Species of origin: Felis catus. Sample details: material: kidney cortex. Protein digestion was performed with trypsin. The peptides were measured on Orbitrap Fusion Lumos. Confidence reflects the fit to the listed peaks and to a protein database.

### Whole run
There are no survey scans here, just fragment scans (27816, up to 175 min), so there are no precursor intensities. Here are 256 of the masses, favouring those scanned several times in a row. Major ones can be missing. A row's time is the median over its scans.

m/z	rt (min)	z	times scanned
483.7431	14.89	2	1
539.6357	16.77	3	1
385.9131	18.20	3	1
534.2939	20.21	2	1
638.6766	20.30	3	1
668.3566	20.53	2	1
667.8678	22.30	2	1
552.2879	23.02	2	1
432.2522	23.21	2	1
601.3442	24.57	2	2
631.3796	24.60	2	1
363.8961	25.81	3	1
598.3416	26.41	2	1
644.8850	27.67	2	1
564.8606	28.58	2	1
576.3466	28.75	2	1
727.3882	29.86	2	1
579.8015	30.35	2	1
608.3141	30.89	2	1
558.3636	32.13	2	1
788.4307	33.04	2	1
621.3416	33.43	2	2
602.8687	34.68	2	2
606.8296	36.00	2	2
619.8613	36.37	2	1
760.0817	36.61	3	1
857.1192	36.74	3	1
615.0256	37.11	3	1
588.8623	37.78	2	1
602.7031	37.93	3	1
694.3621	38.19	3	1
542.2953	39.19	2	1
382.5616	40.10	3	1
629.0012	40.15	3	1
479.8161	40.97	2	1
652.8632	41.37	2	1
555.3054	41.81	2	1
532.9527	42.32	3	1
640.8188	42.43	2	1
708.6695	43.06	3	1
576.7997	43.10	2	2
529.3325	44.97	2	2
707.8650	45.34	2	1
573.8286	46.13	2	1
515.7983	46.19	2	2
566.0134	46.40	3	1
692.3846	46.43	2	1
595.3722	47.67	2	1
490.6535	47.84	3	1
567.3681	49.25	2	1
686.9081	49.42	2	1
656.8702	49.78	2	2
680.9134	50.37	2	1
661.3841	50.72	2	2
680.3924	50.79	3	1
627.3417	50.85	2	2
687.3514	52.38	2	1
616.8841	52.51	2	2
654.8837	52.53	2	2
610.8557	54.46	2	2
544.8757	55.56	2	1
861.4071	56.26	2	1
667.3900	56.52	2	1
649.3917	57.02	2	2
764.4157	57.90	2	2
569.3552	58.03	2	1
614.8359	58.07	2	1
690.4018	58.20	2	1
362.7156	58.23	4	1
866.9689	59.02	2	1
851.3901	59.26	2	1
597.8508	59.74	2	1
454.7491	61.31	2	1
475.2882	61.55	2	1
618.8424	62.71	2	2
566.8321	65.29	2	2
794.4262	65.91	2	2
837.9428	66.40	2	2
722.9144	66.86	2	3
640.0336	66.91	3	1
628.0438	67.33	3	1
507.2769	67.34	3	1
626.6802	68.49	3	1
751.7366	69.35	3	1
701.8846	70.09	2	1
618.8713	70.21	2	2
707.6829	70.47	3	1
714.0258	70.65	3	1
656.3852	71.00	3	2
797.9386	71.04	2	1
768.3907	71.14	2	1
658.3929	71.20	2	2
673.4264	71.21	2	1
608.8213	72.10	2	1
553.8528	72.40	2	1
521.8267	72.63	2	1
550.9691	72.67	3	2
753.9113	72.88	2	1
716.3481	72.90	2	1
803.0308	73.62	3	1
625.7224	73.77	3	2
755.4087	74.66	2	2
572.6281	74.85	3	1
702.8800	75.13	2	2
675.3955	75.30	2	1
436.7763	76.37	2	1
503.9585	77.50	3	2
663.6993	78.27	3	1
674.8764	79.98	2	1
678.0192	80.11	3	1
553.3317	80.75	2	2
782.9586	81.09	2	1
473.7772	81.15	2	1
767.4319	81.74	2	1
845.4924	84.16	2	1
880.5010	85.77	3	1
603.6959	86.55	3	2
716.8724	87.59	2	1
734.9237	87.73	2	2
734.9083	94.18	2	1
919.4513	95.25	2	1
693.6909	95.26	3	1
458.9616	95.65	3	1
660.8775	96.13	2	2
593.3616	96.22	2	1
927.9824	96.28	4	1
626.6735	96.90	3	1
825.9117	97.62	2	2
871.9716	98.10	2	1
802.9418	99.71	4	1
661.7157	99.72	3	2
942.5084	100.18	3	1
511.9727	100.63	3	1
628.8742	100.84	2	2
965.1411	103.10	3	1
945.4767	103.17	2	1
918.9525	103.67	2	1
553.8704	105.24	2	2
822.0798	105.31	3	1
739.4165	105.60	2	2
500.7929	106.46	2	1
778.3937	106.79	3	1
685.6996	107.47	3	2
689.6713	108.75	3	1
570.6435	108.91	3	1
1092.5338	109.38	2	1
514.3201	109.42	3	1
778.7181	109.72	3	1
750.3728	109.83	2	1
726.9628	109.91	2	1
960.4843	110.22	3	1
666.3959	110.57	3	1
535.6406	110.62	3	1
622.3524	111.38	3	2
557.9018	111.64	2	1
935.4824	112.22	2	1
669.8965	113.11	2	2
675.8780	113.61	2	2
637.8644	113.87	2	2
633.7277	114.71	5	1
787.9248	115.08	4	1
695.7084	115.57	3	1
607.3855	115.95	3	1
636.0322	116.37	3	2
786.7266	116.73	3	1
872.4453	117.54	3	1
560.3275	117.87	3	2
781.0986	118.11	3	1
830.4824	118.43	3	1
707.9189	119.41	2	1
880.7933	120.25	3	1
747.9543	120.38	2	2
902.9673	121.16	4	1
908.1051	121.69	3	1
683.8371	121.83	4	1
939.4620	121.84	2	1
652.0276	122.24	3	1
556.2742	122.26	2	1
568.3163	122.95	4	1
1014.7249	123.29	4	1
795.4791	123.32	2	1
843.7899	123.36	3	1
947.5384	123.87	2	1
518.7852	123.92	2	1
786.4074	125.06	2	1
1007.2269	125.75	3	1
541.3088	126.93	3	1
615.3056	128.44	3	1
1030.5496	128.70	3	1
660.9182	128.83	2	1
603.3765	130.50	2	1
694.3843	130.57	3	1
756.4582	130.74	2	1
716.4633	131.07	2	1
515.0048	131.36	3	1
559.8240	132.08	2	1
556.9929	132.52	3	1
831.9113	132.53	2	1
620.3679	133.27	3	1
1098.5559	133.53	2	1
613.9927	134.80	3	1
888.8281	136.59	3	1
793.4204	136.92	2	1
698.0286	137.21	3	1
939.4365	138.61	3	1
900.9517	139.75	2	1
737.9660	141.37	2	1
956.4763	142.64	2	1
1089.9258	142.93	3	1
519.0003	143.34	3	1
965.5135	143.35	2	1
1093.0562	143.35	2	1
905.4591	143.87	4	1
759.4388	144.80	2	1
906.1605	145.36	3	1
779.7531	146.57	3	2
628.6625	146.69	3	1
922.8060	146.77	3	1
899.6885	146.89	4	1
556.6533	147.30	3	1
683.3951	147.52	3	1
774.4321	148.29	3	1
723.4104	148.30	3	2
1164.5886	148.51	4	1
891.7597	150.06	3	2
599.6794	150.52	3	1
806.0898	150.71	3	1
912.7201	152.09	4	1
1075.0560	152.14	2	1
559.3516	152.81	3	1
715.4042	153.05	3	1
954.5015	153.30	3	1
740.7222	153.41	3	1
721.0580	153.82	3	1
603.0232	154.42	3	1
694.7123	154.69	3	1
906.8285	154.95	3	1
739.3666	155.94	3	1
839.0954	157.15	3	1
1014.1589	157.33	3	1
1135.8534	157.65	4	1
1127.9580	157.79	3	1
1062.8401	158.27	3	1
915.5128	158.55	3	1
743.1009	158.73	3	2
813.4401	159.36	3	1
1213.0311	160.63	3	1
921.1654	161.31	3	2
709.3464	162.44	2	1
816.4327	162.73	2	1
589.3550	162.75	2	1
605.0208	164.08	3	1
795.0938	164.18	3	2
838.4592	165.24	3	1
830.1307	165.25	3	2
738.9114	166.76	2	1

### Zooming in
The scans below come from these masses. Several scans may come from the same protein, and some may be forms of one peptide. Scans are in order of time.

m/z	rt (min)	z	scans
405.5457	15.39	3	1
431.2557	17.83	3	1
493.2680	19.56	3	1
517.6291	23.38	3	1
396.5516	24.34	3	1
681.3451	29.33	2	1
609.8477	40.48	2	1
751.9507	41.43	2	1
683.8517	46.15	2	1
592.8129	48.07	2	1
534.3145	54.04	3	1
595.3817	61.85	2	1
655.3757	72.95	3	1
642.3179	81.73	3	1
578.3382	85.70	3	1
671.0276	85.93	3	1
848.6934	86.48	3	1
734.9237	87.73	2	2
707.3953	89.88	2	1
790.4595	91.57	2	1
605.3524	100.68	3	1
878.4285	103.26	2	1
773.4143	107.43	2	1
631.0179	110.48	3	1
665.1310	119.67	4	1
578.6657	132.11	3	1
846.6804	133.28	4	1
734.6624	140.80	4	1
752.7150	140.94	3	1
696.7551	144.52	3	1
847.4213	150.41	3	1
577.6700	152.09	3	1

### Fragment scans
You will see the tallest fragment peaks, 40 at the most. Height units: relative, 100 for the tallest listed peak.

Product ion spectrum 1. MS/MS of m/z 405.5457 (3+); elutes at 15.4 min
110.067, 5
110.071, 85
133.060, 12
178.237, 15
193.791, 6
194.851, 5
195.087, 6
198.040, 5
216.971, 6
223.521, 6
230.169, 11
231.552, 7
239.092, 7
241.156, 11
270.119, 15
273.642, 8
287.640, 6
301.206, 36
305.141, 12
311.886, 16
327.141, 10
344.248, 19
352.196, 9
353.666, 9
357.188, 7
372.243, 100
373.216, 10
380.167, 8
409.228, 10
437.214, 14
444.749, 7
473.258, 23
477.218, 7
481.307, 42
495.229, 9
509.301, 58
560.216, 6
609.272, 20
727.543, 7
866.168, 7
Annotation:
m/z 133.06: y1
m/z 270.12: y2
m/z 327.14: y3
m/z 609.27: y6
m/z 305.14: y6++
m/z 353.67: y7++
m/z 301.21: b1
m/z 372.24: b2
m/z 509.30: b3
m/z 409.23: b6++
m/z 444.75: b7++
m/z 473.26: b8++
m/z 380.17: y4-H2O
m/z 344.25: a2
m/z 481.31: a3
m/z 195.09: int(GH)
m/z 437.21: int(PPNAG)
m/z 477.22: int(PNAGH)
m/z 110.07: immonium H
m/z 230.17: tag ion
Hits:
1. (tmt)-AAHPPNAGHN: secure, 99%
Source protein: Cystathionine gamma-lyase (CTH, A0ABI7Y2U1)

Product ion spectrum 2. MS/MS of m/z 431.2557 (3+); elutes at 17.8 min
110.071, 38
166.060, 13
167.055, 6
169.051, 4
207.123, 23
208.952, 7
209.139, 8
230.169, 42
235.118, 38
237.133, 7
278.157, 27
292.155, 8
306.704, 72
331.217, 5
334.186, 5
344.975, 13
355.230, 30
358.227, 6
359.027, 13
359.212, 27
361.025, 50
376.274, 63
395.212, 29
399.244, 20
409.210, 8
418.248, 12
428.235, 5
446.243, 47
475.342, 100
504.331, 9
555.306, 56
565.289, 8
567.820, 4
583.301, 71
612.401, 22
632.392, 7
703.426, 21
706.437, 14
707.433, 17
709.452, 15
Annotation:
m/z 376.27: y1
m/z 475.34: y2
m/z 612.40: y3
m/z 306.70: y3++
m/z 709.45: y4
m/z 355.23: y4++
m/z 359.21: b1
m/z 446.24: b2
m/z 583.30: b3
m/z 292.16: b3++
m/z 409.21: b5++
m/z 428.24: b2-H2O
m/z 565.29: b3-H2O
m/z 331.22: a1
m/z 418.25: a2
m/z 555.31: a3
m/z 207.12: int(HP-CO)
m/z 209.14: int(HV-CO)
m/z 235.12: int(HP)
m/z 237.13: int(HV)
m/z 334.19: int(PHV)
m/z 110.07: immonium H
m/z 230.17: tag ion
Hits:
1. (tmt)-ESHPHVK(tmt): secure, 99%
Source protein: Perilipin (PLIN3, A0ABI8AS21)

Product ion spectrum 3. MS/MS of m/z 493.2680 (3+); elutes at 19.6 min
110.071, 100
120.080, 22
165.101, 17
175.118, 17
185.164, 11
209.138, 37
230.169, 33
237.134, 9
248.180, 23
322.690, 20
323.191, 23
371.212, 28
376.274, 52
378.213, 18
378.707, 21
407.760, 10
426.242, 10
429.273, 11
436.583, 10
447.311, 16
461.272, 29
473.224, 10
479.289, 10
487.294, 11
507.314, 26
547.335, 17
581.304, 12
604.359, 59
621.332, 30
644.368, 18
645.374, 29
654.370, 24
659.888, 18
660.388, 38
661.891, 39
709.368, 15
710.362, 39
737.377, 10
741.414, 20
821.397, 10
Annotation:
m/z 376.27: y1
m/z 547.34: y4
m/z 604.36: y5
m/z 741.41: y6
m/z 371.21: y6++
m/z 621.33: y11++
m/z 237.13: b2
m/z 737.38: b7
m/z 209.14: a2
m/z 110.07: immonium H
m/z 230.17: tag ion
Hits:
1. HVAGQMLHGGGGK(tmt): favoured, 80%
Source protein: Choline/carnitine acyltransferase domain-containing protein (CRAT, A0ABI7XV32), if the peptide is right

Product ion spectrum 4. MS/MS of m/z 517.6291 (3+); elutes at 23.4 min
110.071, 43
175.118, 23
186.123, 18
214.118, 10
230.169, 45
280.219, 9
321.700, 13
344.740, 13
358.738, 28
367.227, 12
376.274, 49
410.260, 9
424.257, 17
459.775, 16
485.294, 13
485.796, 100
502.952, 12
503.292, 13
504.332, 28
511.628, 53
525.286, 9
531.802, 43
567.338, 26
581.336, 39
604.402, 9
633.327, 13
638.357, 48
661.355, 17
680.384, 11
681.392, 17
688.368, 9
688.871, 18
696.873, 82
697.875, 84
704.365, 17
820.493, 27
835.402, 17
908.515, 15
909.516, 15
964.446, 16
Annotation:
m/z 175.12: y1
m/z 633.33: y6
m/z 704.37: y7
m/z 835.40: y8
m/z 964.45: y9
m/z 358.74: b2++
m/z 424.26: b3++
m/z 459.78: b4++
m/z 503.29: b5++
m/z 531.80: b6++
m/z 581.34: b7++
m/z 638.36: b8++
m/z 511.63: prec-H2O+++
m/z 230.17: tag ion
Hits:
1. (tmt)-K(tmt)EMASGVNTR: secure, 99%
Source protein: V-type proton ATPase subunit a (ATP6V0A1, A0ABI7X4V1)

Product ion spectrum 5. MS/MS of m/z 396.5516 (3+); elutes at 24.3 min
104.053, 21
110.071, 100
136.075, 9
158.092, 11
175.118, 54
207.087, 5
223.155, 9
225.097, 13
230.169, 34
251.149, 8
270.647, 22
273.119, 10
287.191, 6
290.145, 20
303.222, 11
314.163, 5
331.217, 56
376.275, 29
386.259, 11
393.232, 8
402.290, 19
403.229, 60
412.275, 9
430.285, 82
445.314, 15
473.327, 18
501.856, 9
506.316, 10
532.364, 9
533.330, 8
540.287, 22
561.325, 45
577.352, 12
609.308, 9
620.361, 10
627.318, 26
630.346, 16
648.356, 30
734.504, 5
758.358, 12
Annotation:
m/z 175.12: y1
m/z 290.15: y2
m/z 403.23: y3
m/z 540.29: y4
m/z 270.65: y4++
m/z 627.32: y5
m/z 314.16: y5++
m/z 758.36: y6
m/z 331.22: b1
m/z 430.29: b2
m/z 561.33: b3
m/z 648.36: b4
m/z 158.09: y1-NH3
m/z 273.12: y2-NH3
m/z 609.31: y5-H2O
m/z 412.28: b2-H2O
m/z 630.35: b4-H2O
m/z 303.22: a1
m/z 402.29: a2
m/z 533.33: a3
m/z 620.36: a4
m/z 207.09: int(SH-H2O)
m/z 223.16: int(HI-CO)
m/z 225.10: int(SH)
m/z 251.15: int(HI)
m/z 104.05: immonium M
m/z 110.07: immonium H
m/z 230.17: tag ion
Hits:
1. (tmt)-TVMSHIDR: secure, 99%
Source protein: N-acetyltaurine hydrolase (PTER, A0ABI7YS32)

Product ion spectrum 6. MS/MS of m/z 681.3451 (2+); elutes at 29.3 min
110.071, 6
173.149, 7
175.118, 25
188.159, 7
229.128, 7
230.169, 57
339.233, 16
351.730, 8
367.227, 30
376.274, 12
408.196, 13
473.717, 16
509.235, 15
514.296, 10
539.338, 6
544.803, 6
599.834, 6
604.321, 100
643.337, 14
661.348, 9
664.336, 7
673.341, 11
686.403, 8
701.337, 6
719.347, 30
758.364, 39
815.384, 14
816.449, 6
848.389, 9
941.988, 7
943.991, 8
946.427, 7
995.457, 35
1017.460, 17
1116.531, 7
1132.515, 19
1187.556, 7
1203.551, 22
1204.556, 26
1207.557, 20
Annotation:
m/z 175.12: y1
m/z 604.32: y6
m/z 719.35: y7
m/z 848.39: y8
m/z 995.46: y9
m/z 367.23: b1
m/z 514.30: b2
m/z 643.34: b3
m/z 758.36: b4
m/z 815.38: b5
m/z 408.20: b5++
m/z 946.43: b6
m/z 473.72: b6++
m/z 1017.46: b7
m/z 509.24: b7++
m/z 1116.53: b8
m/z 1187.56: b9
m/z 229.13: y2-NH3
m/z 339.23: a1
m/z 110.07: immonium H
m/z 230.17: tag ion
Hits:
1. (tmt)-HFEN(deam)GMAVAR: secure, 99%
Source protein: Cystathionine gamma-lyase (CTH, A0ABI7Y2U1)

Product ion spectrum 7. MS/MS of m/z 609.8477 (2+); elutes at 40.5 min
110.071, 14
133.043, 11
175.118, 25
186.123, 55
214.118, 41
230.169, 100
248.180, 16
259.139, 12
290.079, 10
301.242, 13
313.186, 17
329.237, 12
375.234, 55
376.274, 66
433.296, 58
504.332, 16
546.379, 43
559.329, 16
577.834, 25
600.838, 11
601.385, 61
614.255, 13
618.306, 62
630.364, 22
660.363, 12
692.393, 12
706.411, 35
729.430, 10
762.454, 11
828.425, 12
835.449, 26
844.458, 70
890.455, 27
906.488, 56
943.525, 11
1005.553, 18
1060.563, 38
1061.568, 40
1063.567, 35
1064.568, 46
Annotation:
m/z 175.12: y1
m/z 375.23: y3
m/z 660.36: y6
m/z 890.46: y8
m/z 329.24: b1
m/z 559.33: b3
m/z 630.36: b4
m/z 729.43: b5
m/z 844.46: b6
m/z 943.53: b7
m/z 259.14: y2-NH3
m/z 301.24: a1
m/z 600.84: prec-H2O++
m/z 230.17: tag ion
Hits:
1. (tmt)-VTEAVDVTR: secure, 99%
Source protein: Perilipin (PLIN3, A0ABI8AS21)

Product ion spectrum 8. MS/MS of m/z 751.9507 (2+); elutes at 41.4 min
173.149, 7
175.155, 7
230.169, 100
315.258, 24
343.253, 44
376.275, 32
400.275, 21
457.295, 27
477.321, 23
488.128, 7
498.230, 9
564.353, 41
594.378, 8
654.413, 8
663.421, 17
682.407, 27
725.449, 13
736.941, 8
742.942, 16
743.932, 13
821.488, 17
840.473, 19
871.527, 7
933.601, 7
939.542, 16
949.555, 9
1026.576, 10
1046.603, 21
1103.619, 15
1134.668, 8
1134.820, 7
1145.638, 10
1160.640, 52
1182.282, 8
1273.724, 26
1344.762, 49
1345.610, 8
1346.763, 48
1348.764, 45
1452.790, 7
Annotation:
m/z 376.28: y1
m/z 477.32: y2
m/z 564.35: y3
m/z 663.42: y4
m/z 821.49: y6
m/z 949.56: y7
m/z 1046.60: y8
m/z 1103.62: y9
m/z 1160.64: y10
m/z 343.25: b1
m/z 400.28: b2
m/z 457.30: b3
m/z 682.41: b5
m/z 840.47: b7
m/z 939.54: b8
m/z 1026.58: b9
m/z 315.26: a1
m/z 654.41: a5
m/z 742.94: prec-H2O++
m/z 230.17: tag ion
Hits:
1. (tmt)-LGGPQASVSTK(tmt): secure, 99%
Source protein: Peroxisomal 2,4-dienoyl-CoA reductase [(3E)-enoyl-CoA-producing] (DECR2, A0ABI7WN30)

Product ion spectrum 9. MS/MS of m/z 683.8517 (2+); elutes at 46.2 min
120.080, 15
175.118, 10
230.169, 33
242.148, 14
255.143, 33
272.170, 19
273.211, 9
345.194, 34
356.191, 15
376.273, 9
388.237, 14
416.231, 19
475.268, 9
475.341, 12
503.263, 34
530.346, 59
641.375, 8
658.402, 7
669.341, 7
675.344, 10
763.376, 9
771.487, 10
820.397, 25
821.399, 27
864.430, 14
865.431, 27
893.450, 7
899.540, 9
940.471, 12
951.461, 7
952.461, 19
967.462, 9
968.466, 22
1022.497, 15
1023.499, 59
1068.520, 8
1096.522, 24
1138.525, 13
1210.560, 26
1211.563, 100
Annotation:
m/z 175.12: y1
m/z 272.17: y2
m/z 864.43: y7
m/z 951.46: y8
m/z 1022.50: y9
m/z 345.19: b1
m/z 416.23: b2
m/z 503.26: b3
m/z 763.38: b5
m/z 820.40: b6
m/z 967.46: b7
m/z 255.14: y2-NH3
m/z 388.24: a2
m/z 475.27: a3
m/z 120.08: immonium F
m/z 230.17: tag ion
Hits:
1. (tmt)-DASPYGFQPR: secure, 99%
Source protein: Cystathionine gamma-lyase (CTH, A0ABI7Y2U1)

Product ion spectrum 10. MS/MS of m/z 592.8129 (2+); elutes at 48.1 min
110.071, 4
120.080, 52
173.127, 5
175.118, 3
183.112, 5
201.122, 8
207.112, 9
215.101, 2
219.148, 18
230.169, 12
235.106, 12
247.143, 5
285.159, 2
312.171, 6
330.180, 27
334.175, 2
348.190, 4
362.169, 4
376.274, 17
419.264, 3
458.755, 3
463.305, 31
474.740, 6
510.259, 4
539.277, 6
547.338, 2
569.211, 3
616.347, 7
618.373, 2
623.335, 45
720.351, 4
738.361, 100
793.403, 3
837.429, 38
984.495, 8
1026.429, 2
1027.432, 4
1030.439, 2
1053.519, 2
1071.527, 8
Annotation:
m/z 376.27: y1
m/z 463.31: y2
m/z 623.34: y3
m/z 738.36: y4
m/z 837.43: y5
m/z 984.50: y6
m/z 1071.53: y7
m/z 201.12: b2
m/z 348.19: b3
m/z 720.35: y4-H2O
m/z 1053.52: y7-H2O
m/z 183.11: b2-H2O
m/z 330.18: b3-H2O
m/z 173.13: a2
m/z 207.11: int(SF-CO)
m/z 215.10: int(VD)
m/z 219.15: int(FV-CO)
m/z 235.11: int(SF)
m/z 247.14: int(FV)
m/z 334.18: int(SFV)
m/z 362.17: int(FVD)
m/z 120.08: immonium F
m/z 230.17: tag ion
Hits:
1. ISFVDC(cam)SK(tmt): secure, 99%
Source protein: Cystathionine gamma-lyase (CTH, A0ABI7Y2U1)

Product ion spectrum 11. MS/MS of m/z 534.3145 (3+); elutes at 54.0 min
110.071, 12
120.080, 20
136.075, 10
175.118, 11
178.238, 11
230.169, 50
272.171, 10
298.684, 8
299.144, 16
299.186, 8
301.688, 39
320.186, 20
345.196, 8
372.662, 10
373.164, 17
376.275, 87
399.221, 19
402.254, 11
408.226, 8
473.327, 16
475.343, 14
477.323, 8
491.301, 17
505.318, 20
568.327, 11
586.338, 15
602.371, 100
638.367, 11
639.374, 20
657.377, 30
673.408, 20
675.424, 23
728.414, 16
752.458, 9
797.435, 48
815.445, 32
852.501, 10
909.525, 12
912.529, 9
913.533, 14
Annotation:
m/z 376.28: y1
m/z 505.32: y2
m/z 602.37: y3
m/z 301.69: y3++
m/z 673.41: y4
m/z 402.25: b2
m/z 586.34: b4
m/z 657.38: b5
m/z 728.41: b6
m/z 815.45: b7
m/z 568.33: b4-H2O
m/z 797.44: b7-H2O
m/z 230.17: tag ion
Hits:
1. (tmt)-TAPSAASLAPEK(tmt): secure, 99%
Source protein: Leukocyte receptor cluster member 4 (MBOAT7, A0ABI8AN35)

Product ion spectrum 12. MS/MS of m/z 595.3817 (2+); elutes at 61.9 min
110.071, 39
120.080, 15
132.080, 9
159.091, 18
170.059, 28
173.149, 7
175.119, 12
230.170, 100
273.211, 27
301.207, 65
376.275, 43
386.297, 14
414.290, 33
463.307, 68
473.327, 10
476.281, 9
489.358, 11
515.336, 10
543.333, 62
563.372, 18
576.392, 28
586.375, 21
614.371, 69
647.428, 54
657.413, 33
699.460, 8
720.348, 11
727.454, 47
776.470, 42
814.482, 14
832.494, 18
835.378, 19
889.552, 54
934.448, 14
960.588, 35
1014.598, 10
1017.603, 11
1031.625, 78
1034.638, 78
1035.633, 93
Annotation:
m/z 376.28: y1
m/z 463.31: y2
m/z 576.39: y3
m/z 647.43: y4
m/z 776.47: y5
m/z 889.55: y6
m/z 301.21: b1
m/z 414.29: b2
m/z 543.33: b3
m/z 614.37: b4
m/z 727.45: b5
m/z 814.48: b6
m/z 273.21: a1
m/z 386.30: a2
m/z 515.34: a3
m/z 699.46: a5
m/z 586.38: prec-H2O++
m/z 230.17: tag ion
Hits:
1. (tmt)-ALEAISK(tmt): probable, 85%
2. (tmt)-ALEALSK(tmt): outside chance, 15%
Source protein: Medium-chain acyl-CoA ligase ACSF2, mitochondrial (ACSF2, A0ABI8ACU1)

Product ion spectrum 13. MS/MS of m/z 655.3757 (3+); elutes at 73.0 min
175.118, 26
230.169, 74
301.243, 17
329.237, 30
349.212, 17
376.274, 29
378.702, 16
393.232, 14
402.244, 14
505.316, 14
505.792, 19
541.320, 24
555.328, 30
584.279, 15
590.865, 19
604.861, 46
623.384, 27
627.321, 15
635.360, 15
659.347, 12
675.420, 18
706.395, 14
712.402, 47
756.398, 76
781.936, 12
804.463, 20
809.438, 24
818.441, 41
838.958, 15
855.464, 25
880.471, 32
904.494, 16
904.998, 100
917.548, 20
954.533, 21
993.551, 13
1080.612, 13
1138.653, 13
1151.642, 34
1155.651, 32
Annotation:
m/z 175.12: y1
m/z 402.24: y3
m/z 659.35: y5
m/z 756.40: y6
m/z 378.70: y6++
m/z 855.46: y7
m/z 954.53: y8
m/z 1138.65: y10
m/z 712.40: y12++
m/z 818.44: y14++
m/z 329.24: b1
m/z 541.32: b3
m/z 349.21: b4++
m/z 505.79: b7++
m/z 555.33: b8++
m/z 604.86: b9++
m/z 781.94: b12++
m/z 838.96: b13++
m/z 809.44: b5-NH3
m/z 880.47: b6-NH3
m/z 993.55: b7-NH3
m/z 301.24: a1
m/z 230.17: tag ion
Hits:
1. (tmt)-VPDREALVVPQENIR: secure, 99%
Source protein: Medium-chain acyl-CoA ligase ACSF2, mitochondrial (ACSF2, A0ABI8ACU1)

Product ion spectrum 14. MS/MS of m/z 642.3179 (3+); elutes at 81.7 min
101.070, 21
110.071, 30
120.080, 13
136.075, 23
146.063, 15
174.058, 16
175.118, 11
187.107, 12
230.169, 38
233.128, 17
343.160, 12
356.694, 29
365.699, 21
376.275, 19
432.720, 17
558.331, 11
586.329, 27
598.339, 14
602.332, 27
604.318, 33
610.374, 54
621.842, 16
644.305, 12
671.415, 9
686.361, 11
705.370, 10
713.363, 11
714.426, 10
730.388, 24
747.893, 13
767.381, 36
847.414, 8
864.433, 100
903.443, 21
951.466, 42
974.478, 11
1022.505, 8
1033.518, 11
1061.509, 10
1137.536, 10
Compared with scan 9, the neutral mass is about 558.24 Da heavier. The peaks in common include that scan's y1, y7, y8 and y9. Moved by the same mass: that scan's b1 to 903.44 (b5 here), b2 to 974.48 (b6 here), b3 to 1061.51 (b7 here).
Annotation:
m/z 175.12: y1
m/z 604.32: y5
m/z 767.38: y6
m/z 864.43: y7
m/z 432.72: y7++
m/z 951.47: y8
m/z 1022.51: y9
m/z 1137.54: y10
m/z 747.89: y11++
m/z 174.06: b1
m/z 903.44: b5
m/z 974.48: b6
m/z 1061.51: b7
m/z 847.41: y7-NH3
m/z 146.06: a1
m/z 1033.52: a7
m/z 602.33: int(EK(tmt)D)
m/z 730.39: int(QEK(tmt)D)
m/z 101.07: immonium Q
m/z 120.08: immonium F
m/z 136.08: immonium Y
m/z 230.17: tag ion
Hits:
1. (ac)-MQEK(tmt)DASPYGFQPR: secure, 99%
Source protein: Cystathionine gamma-lyase (CTH, A0ABI7Y2U1)

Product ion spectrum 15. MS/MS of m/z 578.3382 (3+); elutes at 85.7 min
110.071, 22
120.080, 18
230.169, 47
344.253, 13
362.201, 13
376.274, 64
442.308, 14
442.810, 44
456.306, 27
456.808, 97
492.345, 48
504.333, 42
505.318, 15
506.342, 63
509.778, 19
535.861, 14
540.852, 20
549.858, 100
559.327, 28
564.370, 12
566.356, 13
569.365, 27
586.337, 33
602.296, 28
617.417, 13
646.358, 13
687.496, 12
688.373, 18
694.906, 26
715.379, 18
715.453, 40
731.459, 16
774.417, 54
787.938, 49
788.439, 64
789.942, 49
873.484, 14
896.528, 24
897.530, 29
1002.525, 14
Annotation:
m/z 376.27: y1
m/z 505.32: y2
m/z 715.45: y4
m/z 566.36: y7++
m/z 694.91: y9++
m/z 602.30: b3
m/z 715.38: b4
m/z 509.78: b6++
m/z 120.08: immonium F
m/z 230.17: tag ion
Hits:
1. (tmt)-DQEIFRPLEK(tmt): secure, 99%
Source protein: IF rod domain-containing protein (NES, A0ABI7WPZ5)

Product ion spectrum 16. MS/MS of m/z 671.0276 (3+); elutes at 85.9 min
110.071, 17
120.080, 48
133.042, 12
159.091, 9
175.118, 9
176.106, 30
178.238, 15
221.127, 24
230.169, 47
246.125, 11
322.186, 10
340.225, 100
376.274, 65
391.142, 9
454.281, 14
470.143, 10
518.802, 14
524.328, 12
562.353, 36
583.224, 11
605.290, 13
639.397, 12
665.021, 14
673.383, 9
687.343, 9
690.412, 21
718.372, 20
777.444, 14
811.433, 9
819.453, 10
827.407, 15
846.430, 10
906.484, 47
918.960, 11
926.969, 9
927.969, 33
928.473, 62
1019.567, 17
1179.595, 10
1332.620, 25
Annotation:
m/z 376.27: y1
m/z 340.23: y3++
m/z 454.28: y5++
m/z 518.80: y6++
m/z 811.43: y11++
m/z 605.29: b3
m/z 718.37: b4
m/z 846.43: b5
m/z 1332.62: b9
m/z 777.44: y4-NH3
m/z 1019.57: y6-NH3
m/z 665.02: prec-H2O+++
m/z 120.08: immonium F
m/z 133.04: immonium C(cam)
m/z 230.17: tag ion
Hits:
1. (tmt)-C(cam)QSLQEELDFRK(tmt): secure, 99%
Source protein: Lamin B2 (LMNB2, A0ABI7YKX7)

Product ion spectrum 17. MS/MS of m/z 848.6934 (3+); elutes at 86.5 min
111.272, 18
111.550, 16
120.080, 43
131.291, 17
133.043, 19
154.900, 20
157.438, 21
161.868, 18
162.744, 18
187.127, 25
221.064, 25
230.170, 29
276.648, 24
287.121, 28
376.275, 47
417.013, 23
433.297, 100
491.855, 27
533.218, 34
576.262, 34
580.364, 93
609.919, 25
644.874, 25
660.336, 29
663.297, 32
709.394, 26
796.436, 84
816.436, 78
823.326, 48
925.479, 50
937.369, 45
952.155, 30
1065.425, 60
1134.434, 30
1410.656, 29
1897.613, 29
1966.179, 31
Annotation:
m/z 376.28: y1
m/z 433.30: y2
m/z 580.36: y3
m/z 796.44: y5
m/z 925.48: y6
m/z 576.26: b3
m/z 663.30: b4
m/z 823.33: b5
m/z 937.37: b6
m/z 1065.43: b7
m/z 120.08: immonium F
m/z 133.04: immonium C(cam)
m/z 230.17: tag ion
Hits:
1. (tmt)-GEC(cam)SC(cam)NQC(cam)SC(cam)FESEFGK(tmt): secure, 99%
Source protein: Integrin beta (ITGB5, A0ABI7ZKX3)

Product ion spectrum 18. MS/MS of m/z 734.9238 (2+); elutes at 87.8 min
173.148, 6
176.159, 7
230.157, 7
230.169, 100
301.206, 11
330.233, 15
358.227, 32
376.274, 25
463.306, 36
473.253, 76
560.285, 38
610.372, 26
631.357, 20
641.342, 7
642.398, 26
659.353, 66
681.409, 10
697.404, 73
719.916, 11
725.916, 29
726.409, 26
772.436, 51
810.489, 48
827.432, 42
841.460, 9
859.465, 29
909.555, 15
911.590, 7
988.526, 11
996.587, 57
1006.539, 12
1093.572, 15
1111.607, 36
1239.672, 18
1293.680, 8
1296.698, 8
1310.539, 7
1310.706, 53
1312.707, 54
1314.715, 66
Annotation:
m/z 376.27: y1
m/z 463.31: y2
m/z 610.37: y3
m/z 697.40: y4
m/z 810.49: y5
m/z 909.56: y6
m/z 996.59: y7
m/z 1111.61: y8
m/z 358.23: b1
m/z 473.25: b2
m/z 560.29: b3
m/z 659.35: b4
m/z 772.44: b5
m/z 859.47: b6
m/z 1006.54: b7
m/z 1093.57: b8
m/z 641.34: b4-H2O
m/z 841.46: b6-H2O
m/z 988.53: b7-H2O
m/z 330.23: a1
m/z 631.36: a4
m/z 725.92: prec-H2O++
m/z 726.41: prec-NH3++
m/z 230.17: tag ion
Hits:
1. (tmt)-QDSVISFSK(tmt): secure, 99%
Source protein: Choline/carnitine acyltransferase domain-containing protein (CRAT, A0ABI7XV32)

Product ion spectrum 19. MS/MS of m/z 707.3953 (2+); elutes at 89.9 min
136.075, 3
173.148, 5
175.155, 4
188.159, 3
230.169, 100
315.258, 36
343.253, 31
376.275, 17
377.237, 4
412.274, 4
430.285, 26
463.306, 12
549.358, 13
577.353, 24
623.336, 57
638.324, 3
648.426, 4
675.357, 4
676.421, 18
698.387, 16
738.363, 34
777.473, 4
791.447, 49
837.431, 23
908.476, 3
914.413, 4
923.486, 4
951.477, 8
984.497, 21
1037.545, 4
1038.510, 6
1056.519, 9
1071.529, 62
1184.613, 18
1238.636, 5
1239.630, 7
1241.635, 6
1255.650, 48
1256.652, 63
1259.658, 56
Relative to scan 10, this peptide measures about 229.16 Da heavier. The peaks in common include that scan's y1, y2, y3, y4, y5, y6 and y7. Moved by the same mass: that scan's b2 to 430.29, b3 to 577.35.
Annotation:
m/z 376.28: y1
m/z 463.31: y2
m/z 623.34: y3
m/z 738.36: y4
m/z 837.43: y5
m/z 984.50: y6
m/z 1071.53: y7
m/z 343.25: b1
m/z 430.29: b2
m/z 577.35: b3
m/z 676.42: b4
m/z 791.45: b5
m/z 951.48: b6
m/z 1038.51: b7
m/z 412.27: b2-H2O
m/z 315.26: a1
m/z 549.36: a3
m/z 648.43: a4
m/z 923.49: a6
m/z 698.39: prec-H2O++
m/z 230.17: tag ion
Hits:
1. (tmt)-ISFVDC(cam)SK(tmt): secure, 99%
Source protein: Cystathionine gamma-lyase (CTH, A0ABI7Y2U1)

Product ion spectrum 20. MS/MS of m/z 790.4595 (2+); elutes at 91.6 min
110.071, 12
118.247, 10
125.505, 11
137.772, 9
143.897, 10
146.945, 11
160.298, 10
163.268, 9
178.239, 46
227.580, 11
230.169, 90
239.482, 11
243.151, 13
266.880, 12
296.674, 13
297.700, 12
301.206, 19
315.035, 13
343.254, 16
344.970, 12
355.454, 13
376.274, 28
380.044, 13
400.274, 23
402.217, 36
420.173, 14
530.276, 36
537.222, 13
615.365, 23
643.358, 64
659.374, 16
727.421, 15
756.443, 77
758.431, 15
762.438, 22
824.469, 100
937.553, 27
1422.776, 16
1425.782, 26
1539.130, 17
Annotation:
m/z 376.27: y1
m/z 727.42: y4
m/z 824.47: y5
m/z 937.55: y6
m/z 402.22: b2
m/z 530.28: b3
m/z 643.36: b4
m/z 756.44: b5
m/z 615.37: a4
m/z 230.17: tag ion
Hits:
1. (tmt)-GDQLLPYSTK(tmt): secure, 99%
Source protein: Transmembrane protein 43 (TMEM43, A0ABI7XBY5)

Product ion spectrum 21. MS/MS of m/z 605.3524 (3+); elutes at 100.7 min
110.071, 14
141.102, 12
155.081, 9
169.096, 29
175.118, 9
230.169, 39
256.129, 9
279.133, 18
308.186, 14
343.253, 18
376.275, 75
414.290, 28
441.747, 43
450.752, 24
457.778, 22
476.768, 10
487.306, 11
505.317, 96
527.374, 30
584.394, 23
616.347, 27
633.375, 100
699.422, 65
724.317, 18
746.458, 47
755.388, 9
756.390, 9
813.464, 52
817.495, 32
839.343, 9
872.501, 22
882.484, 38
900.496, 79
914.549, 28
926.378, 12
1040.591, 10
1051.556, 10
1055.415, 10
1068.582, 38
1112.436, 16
Annotation:
m/z 376.28: y1
m/z 505.32: y2
m/z 633.38: y3
m/z 746.46: y4
m/z 817.50: y5
m/z 914.55: y6
m/z 457.78: y6++
m/z 343.25: b1
m/z 414.29: b2
m/z 527.37: b3
m/z 584.39: b4
m/z 699.42: b5
m/z 813.46: b6
m/z 900.50: b7
m/z 1068.58: b9
m/z 487.31: y2-H2O
m/z 616.35: y3-NH3
m/z 308.19: y3-H2O++
m/z 882.48: b7-H2O
m/z 1051.56: b9-NH3
m/z 872.50: a7
m/z 1040.59: a9
m/z 141.10: int(PA-CO)
m/z 169.10: int(PA)
m/z 256.13: int(SPA)
m/z 230.17: tag ion
Hits:
1. (tmt)-LALGDNSPALQEK(tmt): secure, 99%
Source protein: Aspartate aminotransferase (GOT1, A0ABI7YEG4)

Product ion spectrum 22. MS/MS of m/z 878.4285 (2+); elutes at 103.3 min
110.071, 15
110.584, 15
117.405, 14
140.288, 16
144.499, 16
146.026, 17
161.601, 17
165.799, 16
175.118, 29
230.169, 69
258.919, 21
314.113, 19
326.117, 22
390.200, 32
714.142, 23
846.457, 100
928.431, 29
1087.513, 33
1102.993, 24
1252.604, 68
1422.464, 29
Annotation:
m/z 175.12: y1
m/z 928.43: y8
m/z 1252.60: y11
m/z 390.20: b1
m/z 1087.51: b8
m/z 230.17: tag ion
Hits:
1. (tmt)-C(cam)NPVQGAMYSFPR: probable, 90%
Source protein: alanine transaminase (GPT, A0ABI7VSH9)

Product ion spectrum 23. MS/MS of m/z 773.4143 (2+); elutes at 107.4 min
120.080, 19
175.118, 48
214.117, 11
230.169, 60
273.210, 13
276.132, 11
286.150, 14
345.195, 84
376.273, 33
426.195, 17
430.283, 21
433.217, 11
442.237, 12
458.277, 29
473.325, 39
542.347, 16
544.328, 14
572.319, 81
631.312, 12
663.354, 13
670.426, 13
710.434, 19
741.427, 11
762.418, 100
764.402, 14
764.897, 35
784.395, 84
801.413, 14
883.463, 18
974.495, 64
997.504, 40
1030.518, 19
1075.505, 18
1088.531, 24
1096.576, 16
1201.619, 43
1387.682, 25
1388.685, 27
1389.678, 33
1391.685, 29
Annotation:
m/z 175.12: y1
m/z 663.35: y5
m/z 762.42: y6
m/z 974.50: y8
m/z 1088.53: y9
m/z 1201.62: y10
m/z 345.20: b1
m/z 458.28: b2
m/z 572.32: b3
m/z 784.40: b5
m/z 883.46: b6
m/z 997.50: b7
m/z 1096.58: b8
m/z 286.15: y2-NH3
m/z 433.22: y3-NH3
m/z 430.28: a2
m/z 544.33: a3
m/z 764.40: prec-H2O++
m/z 764.90: prec-NH3++
m/z 214.12: int(VN)
m/z 276.13: int(FQ)
m/z 426.20: int(NPDV)
m/z 120.08: immonium F
m/z 230.17: tag ion
Hits:
1. (tmt)-DLNPDVNVFQR: secure, 99%
Source protein: V-type proton ATPase subunit a (ATP6V0A1, A0ABI7X4V1)

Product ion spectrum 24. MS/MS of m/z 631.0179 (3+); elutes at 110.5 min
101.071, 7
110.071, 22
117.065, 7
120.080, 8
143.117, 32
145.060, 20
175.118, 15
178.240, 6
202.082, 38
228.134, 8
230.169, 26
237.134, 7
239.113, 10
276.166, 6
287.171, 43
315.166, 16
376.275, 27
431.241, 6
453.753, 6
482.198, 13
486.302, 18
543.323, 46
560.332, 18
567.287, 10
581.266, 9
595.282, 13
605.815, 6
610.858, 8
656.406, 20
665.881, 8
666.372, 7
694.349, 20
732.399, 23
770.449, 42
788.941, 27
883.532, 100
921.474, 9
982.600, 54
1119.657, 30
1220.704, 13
Annotation:
m/z 175.12: y1
m/z 276.17: y2
m/z 486.30: y4
m/z 543.32: y5
m/z 656.41: y6
m/z 770.45: y7
m/z 883.53: y8
m/z 982.60: y9
m/z 1119.66: y10
m/z 560.33: y10++
m/z 1220.70: y11
m/z 610.86: y11++
m/z 732.40: y13++
m/z 788.94: y14++
m/z 145.06: b2
m/z 202.08: b3
m/z 315.17: b4
m/z 665.88: y12-H2O++
m/z 666.37: y12-NH3++
m/z 117.07: a2
m/z 287.17: a4
m/z 228.13: int(LN)
m/z 237.13: int(HV)
m/z 239.11: int(TH)
m/z 482.20: int(DQTH)
m/z 101.07: immonium Q
m/z 110.07: immonium H
Hits:
1. SGGIIDQTHVLNLGPITR: secure, 99%
Source protein: Uromodulin (UMOD, A0ABI7Z939)

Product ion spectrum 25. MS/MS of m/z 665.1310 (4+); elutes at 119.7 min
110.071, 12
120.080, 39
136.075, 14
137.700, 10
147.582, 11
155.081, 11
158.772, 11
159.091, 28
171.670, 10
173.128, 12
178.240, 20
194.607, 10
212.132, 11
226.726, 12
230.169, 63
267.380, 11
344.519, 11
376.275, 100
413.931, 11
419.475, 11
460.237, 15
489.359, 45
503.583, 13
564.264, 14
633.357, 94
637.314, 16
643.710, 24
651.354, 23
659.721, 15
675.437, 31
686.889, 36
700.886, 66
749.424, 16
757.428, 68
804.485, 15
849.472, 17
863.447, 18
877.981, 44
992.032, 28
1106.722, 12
Annotation:
m/z 376.28: y1
m/z 489.36: y2
m/z 675.44: y3
m/z 804.49: y4
m/z 651.35: b11++
m/z 700.89: b12++
m/z 757.43: b13++
m/z 849.47: b15++
m/z 877.98: b16++
m/z 992.03: b18++
m/z 749.42: y12-NH3++
m/z 159.09: immonium W
m/z 230.17: tag ion
Hits:
1. (tmt)-QLSSSGRPTASVIPSGVEWIK(tmt): probable, 90%
Source protein: FAD/NAD(P)-binding domain-containing protein (CBLIF, A0ABI7X8H4)

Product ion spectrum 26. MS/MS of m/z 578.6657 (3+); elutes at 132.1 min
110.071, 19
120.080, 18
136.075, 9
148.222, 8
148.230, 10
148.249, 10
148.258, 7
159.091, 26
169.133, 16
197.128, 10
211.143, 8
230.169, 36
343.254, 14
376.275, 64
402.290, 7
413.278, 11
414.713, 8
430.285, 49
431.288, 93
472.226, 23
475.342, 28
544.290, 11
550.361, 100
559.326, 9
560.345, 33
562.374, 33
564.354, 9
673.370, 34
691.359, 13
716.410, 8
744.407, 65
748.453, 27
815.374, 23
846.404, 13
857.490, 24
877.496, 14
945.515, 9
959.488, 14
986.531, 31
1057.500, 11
Annotation:
m/z 376.28: y1
m/z 475.34: y2
m/z 562.37: y3
m/z 748.45: y4
m/z 877.50: y5
m/z 430.29: b2
m/z 559.33: b3
m/z 673.37: b4
m/z 744.41: b5
m/z 857.49: b6
m/z 986.53: b7
m/z 402.29: a2
m/z 716.41: a5
m/z 159.09: immonium W
m/z 230.17: tag ion
Hits:
1. (tmt)-SLENAIEWSVK(tmt): secure, 98%
Source protein: Protein phosphatase methylesterase 1 (PPME1, A0ABI8A2Z5)

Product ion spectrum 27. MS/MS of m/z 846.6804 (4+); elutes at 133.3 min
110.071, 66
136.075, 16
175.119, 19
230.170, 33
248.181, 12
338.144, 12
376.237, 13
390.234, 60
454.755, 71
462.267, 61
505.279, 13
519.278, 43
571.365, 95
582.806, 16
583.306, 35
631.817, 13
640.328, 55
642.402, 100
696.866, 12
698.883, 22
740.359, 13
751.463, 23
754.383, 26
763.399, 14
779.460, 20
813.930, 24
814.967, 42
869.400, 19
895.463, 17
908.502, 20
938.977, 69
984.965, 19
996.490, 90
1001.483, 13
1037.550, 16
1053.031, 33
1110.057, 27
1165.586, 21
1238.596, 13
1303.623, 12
Annotation:
m/z 175.12: y1
m/z 462.27: y4
m/z 740.36: y6
m/z 869.40: y7
m/z 698.88: y10++
m/z 763.40: y11++
m/z 813.93: y12++
m/z 895.46: y13++
m/z 938.98: y14++
m/z 996.49: y15++
m/z 1053.03: y16++
m/z 1110.06: y17++
m/z 1238.60: y19++
m/z 571.37: b3
m/z 642.40: b4
m/z 779.46: b5
m/z 390.23: b5++
m/z 908.50: b6
m/z 454.76: b6++
m/z 1037.55: b7
m/z 519.28: b7++
m/z 583.31: b8++
m/z 640.33: b9++
m/z 696.87: b10++
m/z 754.38: b11++
m/z 631.82: b9-NH3++
m/z 751.46: a5
m/z 338.14: int(AHE)
m/z 110.07: immonium H
m/z 136.08: immonium Y
m/z 230.17: tag ion
Hits:
1. (tmt)-LLDAHEEQNIDSYTEAVK(tmt)EYDSISR: secure, 99%
Source protein: NSF attachment protein alpha (NAPA, A0ABI8AB29)

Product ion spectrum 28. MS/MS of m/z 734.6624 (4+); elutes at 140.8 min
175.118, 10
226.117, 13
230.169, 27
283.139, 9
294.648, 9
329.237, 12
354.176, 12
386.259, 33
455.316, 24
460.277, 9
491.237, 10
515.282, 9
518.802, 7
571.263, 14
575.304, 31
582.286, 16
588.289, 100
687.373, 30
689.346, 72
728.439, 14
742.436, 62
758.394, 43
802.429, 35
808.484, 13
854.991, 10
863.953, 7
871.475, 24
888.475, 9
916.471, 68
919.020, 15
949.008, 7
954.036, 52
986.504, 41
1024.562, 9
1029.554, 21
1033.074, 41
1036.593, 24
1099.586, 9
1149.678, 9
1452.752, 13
Annotation:
m/z 175.12: y1
m/z 491.24: y4
m/z 588.29: y5
m/z 294.65: y5++
m/z 758.39: y7
m/z 871.48: y8
m/z 986.50: y9
m/z 1099.59: y10
m/z 1452.75: y13
m/z 954.04: y15++
m/z 329.24: b1
m/z 460.28: b2
m/z 575.30: b3
m/z 689.35: b4
m/z 802.43: b5
m/z 916.47: b6
m/z 1029.55: b7
m/z 742.44: b9++
m/z 854.99: b11++
m/z 919.02: b12++
m/z 1033.07: b14++
m/z 571.26: y5-NH3
m/z 1024.56: b14-NH3++
m/z 888.48: a6
m/z 226.12: int(PQ)
m/z 283.14: int(PAN)
m/z 354.18: int(PQQ)
m/z 455.32: int(PK(tmt))
m/z 582.29: int(PQQID)
m/z 808.48: int(PK(tmt)PQQ)
m/z 230.17: tag ion
Hits:
1. (tmt)-VMDNLNLPK(tmt)PQQIDIAVPANMR: secure, 99%
Source protein: Metallo-beta-lactamase domain-containing protein (ETHE1, A0ABI7Z1N7)

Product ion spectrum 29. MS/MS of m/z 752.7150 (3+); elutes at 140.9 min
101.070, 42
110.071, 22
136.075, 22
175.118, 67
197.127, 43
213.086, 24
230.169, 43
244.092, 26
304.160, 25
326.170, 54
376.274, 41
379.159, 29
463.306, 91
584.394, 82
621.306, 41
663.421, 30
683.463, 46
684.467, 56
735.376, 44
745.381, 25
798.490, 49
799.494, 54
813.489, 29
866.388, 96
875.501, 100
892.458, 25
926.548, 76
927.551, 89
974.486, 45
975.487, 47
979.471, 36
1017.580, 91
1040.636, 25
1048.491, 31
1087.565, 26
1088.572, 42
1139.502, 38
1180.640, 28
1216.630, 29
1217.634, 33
Annotation:
m/z 376.27: y1
m/z 463.31: y2
m/z 663.42: y4
m/z 875.50: y6
m/z 621.31: b3
m/z 866.39: b5
m/z 979.47: b6
m/z 1139.50: b7
m/z 230.17: tag ion
Hits:
1. (tmt)-EDFMNIC(cam)IEPDTVSK(tmt): secure, 99%
Source protein: Acylglycerol kinase, mitochondrial (AGK, A0ABI7YVQ5)

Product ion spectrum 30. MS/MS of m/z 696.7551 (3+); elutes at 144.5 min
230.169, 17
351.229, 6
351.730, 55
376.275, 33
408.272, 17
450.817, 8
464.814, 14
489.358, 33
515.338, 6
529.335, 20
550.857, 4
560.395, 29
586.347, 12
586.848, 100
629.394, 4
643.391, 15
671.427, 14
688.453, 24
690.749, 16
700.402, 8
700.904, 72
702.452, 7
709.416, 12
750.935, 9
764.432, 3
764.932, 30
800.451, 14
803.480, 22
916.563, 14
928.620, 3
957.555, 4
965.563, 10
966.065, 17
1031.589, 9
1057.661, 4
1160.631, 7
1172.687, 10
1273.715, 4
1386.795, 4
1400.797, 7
Annotation:
m/z 376.28: y1
m/z 489.36: y2
m/z 560.40: y3
m/z 688.45: y4
m/z 803.48: y5
m/z 916.56: y6
m/z 1031.59: y7
m/z 1160.63: y8
m/z 1273.72: y9
m/z 1386.80: y10
m/z 702.45: b2
m/z 351.73: b2++
m/z 408.27: b3++
m/z 928.62: b4
m/z 464.81: b4++
m/z 1057.66: b5
m/z 529.34: b5++
m/z 1172.69: b6
m/z 586.85: b6++
m/z 643.39: b7++
m/z 1400.80: b8
m/z 700.90: b8++
m/z 764.93: b9++
m/z 800.45: b10++
m/z 671.43: y4-NH3
m/z 690.75: prec-H2O+++
m/z 230.17: tag ion
Hits:
1. (tmt)-K(tmt)DILEDLDQALK(tmt): secure, 99%
Source protein: Cystathionine gamma-lyase (CTH, A0ABI7Y2U1)

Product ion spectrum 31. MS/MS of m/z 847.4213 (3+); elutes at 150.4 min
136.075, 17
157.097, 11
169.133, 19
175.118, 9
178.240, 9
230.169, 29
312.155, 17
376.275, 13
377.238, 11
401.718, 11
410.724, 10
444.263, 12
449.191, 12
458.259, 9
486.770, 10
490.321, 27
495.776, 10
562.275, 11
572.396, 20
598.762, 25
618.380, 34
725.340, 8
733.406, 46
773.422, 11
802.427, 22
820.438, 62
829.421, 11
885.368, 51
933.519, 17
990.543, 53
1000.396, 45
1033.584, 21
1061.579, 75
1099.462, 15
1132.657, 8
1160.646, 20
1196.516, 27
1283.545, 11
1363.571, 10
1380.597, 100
Annotation:
m/z 175.12: y1
m/z 449.19: y3
m/z 562.28: y4
m/z 725.34: y5
m/z 885.37: y6
m/z 1000.40: y7
m/z 1099.46: y8
m/z 1196.52: y9
m/z 598.76: y9++
m/z 1283.55: y10
m/z 1380.60: y11
m/z 377.24: b1
m/z 490.32: b2
m/z 618.38: b3
m/z 733.41: b4
m/z 820.44: b5
m/z 933.52: b6
m/z 990.54: b7
m/z 1061.58: b8
m/z 1160.65: b9
m/z 1363.57: y11-NH3
m/z 802.43: b5-H2O
m/z 1033.58: a8
m/z 1132.66: a9
m/z 312.16: int(PVD)
m/z 136.08: immonium Y
m/z 230.17: tag ion
Hits:
1. (tmt)-FLQN(deam)SLGAVPSPVDC(cam)YLC(cam)NR: secure, 99%
Source protein: Cystathionine gamma-lyase (CTH, A0ABI7Y2U1)

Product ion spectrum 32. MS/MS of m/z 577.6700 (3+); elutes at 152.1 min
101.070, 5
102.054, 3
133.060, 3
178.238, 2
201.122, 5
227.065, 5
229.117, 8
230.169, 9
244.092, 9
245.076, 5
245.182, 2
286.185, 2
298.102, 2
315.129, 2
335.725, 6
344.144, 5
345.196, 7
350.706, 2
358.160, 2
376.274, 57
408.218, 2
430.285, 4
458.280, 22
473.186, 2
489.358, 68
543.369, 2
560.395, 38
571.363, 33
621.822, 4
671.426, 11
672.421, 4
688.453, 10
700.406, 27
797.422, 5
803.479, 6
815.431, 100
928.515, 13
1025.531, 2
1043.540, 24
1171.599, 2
Relative to scan 30, the neutral mass is about 357.26 Da lighter. Shared peaks include scan 30's y1, y2, y3, y4 and y5. Shifted by that mass: scan 30's b2 to 345.20 (b1 here), b4 to 571.36 (b3 here), b5 to 700.41 (b4 here), b6 to 815.43 (b5 here), b8 to 1043.54 (b7 here).
Annotation:
m/z 376.27: y1
m/z 489.36: y2
m/z 245.18: y2++
m/z 560.40: y3
m/z 688.45: y4
m/z 803.48: y5
m/z 345.20: b1
m/z 458.28: b2
m/z 571.36: b3
m/z 700.41: b4
m/z 815.43: b5
m/z 928.52: b6
m/z 1043.54: b7
m/z 1171.60: b8
m/z 671.43: y4-NH3
m/z 797.42: b5-H2O
m/z 1025.53: b7-H2O
m/z 430.29: a2
m/z 543.37: a3
m/z 201.12: int(DL-CO)
m/z 227.07: int(ED-H2O)
m/z 229.12: int(DL)
m/z 244.09: int(DQ)
m/z 245.08: int(ED)
m/z 315.13: int(DQA)
m/z 344.14: int(DLD)
m/z 358.16: int(LED)
m/z 473.19: int(EDLD)
m/z 101.07: immonium Q
m/z 102.05: immonium E
m/z 230.17: tag ion
Hits:
1. (tmt)-DILEDLDQALK(tmt): secure, 99%
Source protein: Cystathionine gamma-lyase (CTH, A0ABI7Y2U1)

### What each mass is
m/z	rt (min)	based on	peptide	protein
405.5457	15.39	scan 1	(tmt)-AAHPPNAGHN	CTH
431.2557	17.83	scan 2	(tmt)-ESHPHVK(tmt)	PLIN3
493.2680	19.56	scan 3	HVAGQMLHGGGGK(tmt) (uncertain)	CRAT, if the peptide is right
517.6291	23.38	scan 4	(tmt)-K(tmt)EMASGVNTR	ATP6V0A1
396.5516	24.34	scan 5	(tmt)-TVMSHIDR	PTER
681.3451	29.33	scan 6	(tmt)-HFEN(deam)GMAVAR	CTH
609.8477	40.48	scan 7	(tmt)-VTEAVDVTR	PLIN3
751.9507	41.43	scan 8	(tmt)-LGGPQASVSTK(tmt)	DECR2
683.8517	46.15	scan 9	(tmt)-DASPYGFQPR	CTH
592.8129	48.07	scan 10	ISFVDC(cam)SK(tmt)	CTH
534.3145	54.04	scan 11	(tmt)-TAPSAASLAPEK(tmt)	MBOAT7
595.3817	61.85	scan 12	(tmt)-ALEAISK(tmt)	ACSF2
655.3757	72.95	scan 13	(tmt)-VPDREALVVPQENIR	ACSF2
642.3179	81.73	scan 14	(ac)-MQEK(tmt)DASPYGFQPR	CTH
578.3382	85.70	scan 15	(tmt)-DQEIFRPLEK(tmt)	NES
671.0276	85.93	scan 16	(tmt)-C(cam)QSLQEELDFRK(tmt)	LMNB2
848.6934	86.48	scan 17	(tmt)-GEC(cam)SC(cam)NQC(cam)SC(cam)FESEFGK(tmt)	ITGB5
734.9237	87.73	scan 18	(tmt)-QDSVISFSK(tmt)	CRAT
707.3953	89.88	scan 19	(tmt)-ISFVDC(cam)SK(tmt)	CTH
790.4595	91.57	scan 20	(tmt)-GDQLLPYSTK(tmt)	TMEM43
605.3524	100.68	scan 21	(tmt)-LALGDNSPALQEK(tmt)	GOT1
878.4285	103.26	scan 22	(tmt)-C(cam)NPVQGAMYSFPR	GPT
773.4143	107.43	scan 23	(tmt)-DLNPDVNVFQR	ATP6V0A1
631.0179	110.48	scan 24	SGGIIDQTHVLNLGPITR	UMOD
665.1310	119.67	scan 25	(tmt)-QLSSSGRPTASVIPSGVEWIK(tmt)	CBLIF
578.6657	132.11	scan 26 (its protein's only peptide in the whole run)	(tmt)-SLENAIEWSVK(tmt)	PPME1 (rests on one peptide)
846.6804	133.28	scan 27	(tmt)-LLDAHEEQNIDSYTEAVK(tmt)EYDSISR	NAPA
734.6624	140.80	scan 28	(tmt)-VMDNLNLPK(tmt)PQQIDIAVPANMR	ETHE1
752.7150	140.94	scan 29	(tmt)-EDFMNIC(cam)IEPDTVSK(tmt)	AGK
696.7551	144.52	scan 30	(tmt)-K(tmt)DILEDLDQALK(tmt)	CTH
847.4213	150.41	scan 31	(tmt)-FLQN(deam)SLGAVPSPVDC(cam)YLC(cam)NR	CTH
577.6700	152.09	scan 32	(tmt)-DILEDLDQALK(tmt)	CTH

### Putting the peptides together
- Scans 1, 6, 9, 10, 14, 19, 30, 31 and 32: 8 peptides of Cystathionine gamma-lyase (CTH, A0ABI7Y2U1). These scans cover residues 1-14, 132-139, 238-257, 269-278 and 384-405 of its 405 residues.
- Scans 2 and 7: 2 peptides of Perilipin (PLIN3, A0ABI8AS21). These scans cover residues 57-63 and 157-165 of its 444 residues.
- Scans 4 and 23: 2 peptides of V-type proton ATPase subunit a (ATP6V0A1, A0ABI7X4V1). These scans cover residues 39-49 and 255-264 of its 907 residues.
- Scans 12 and 13: 2 peptides of Medium-chain acyl-CoA ligase ACSF2, mitochondrial (ACSF2, A0ABI8ACU1). These scans cover residues 85-99 and 341-347 of its 615 residues.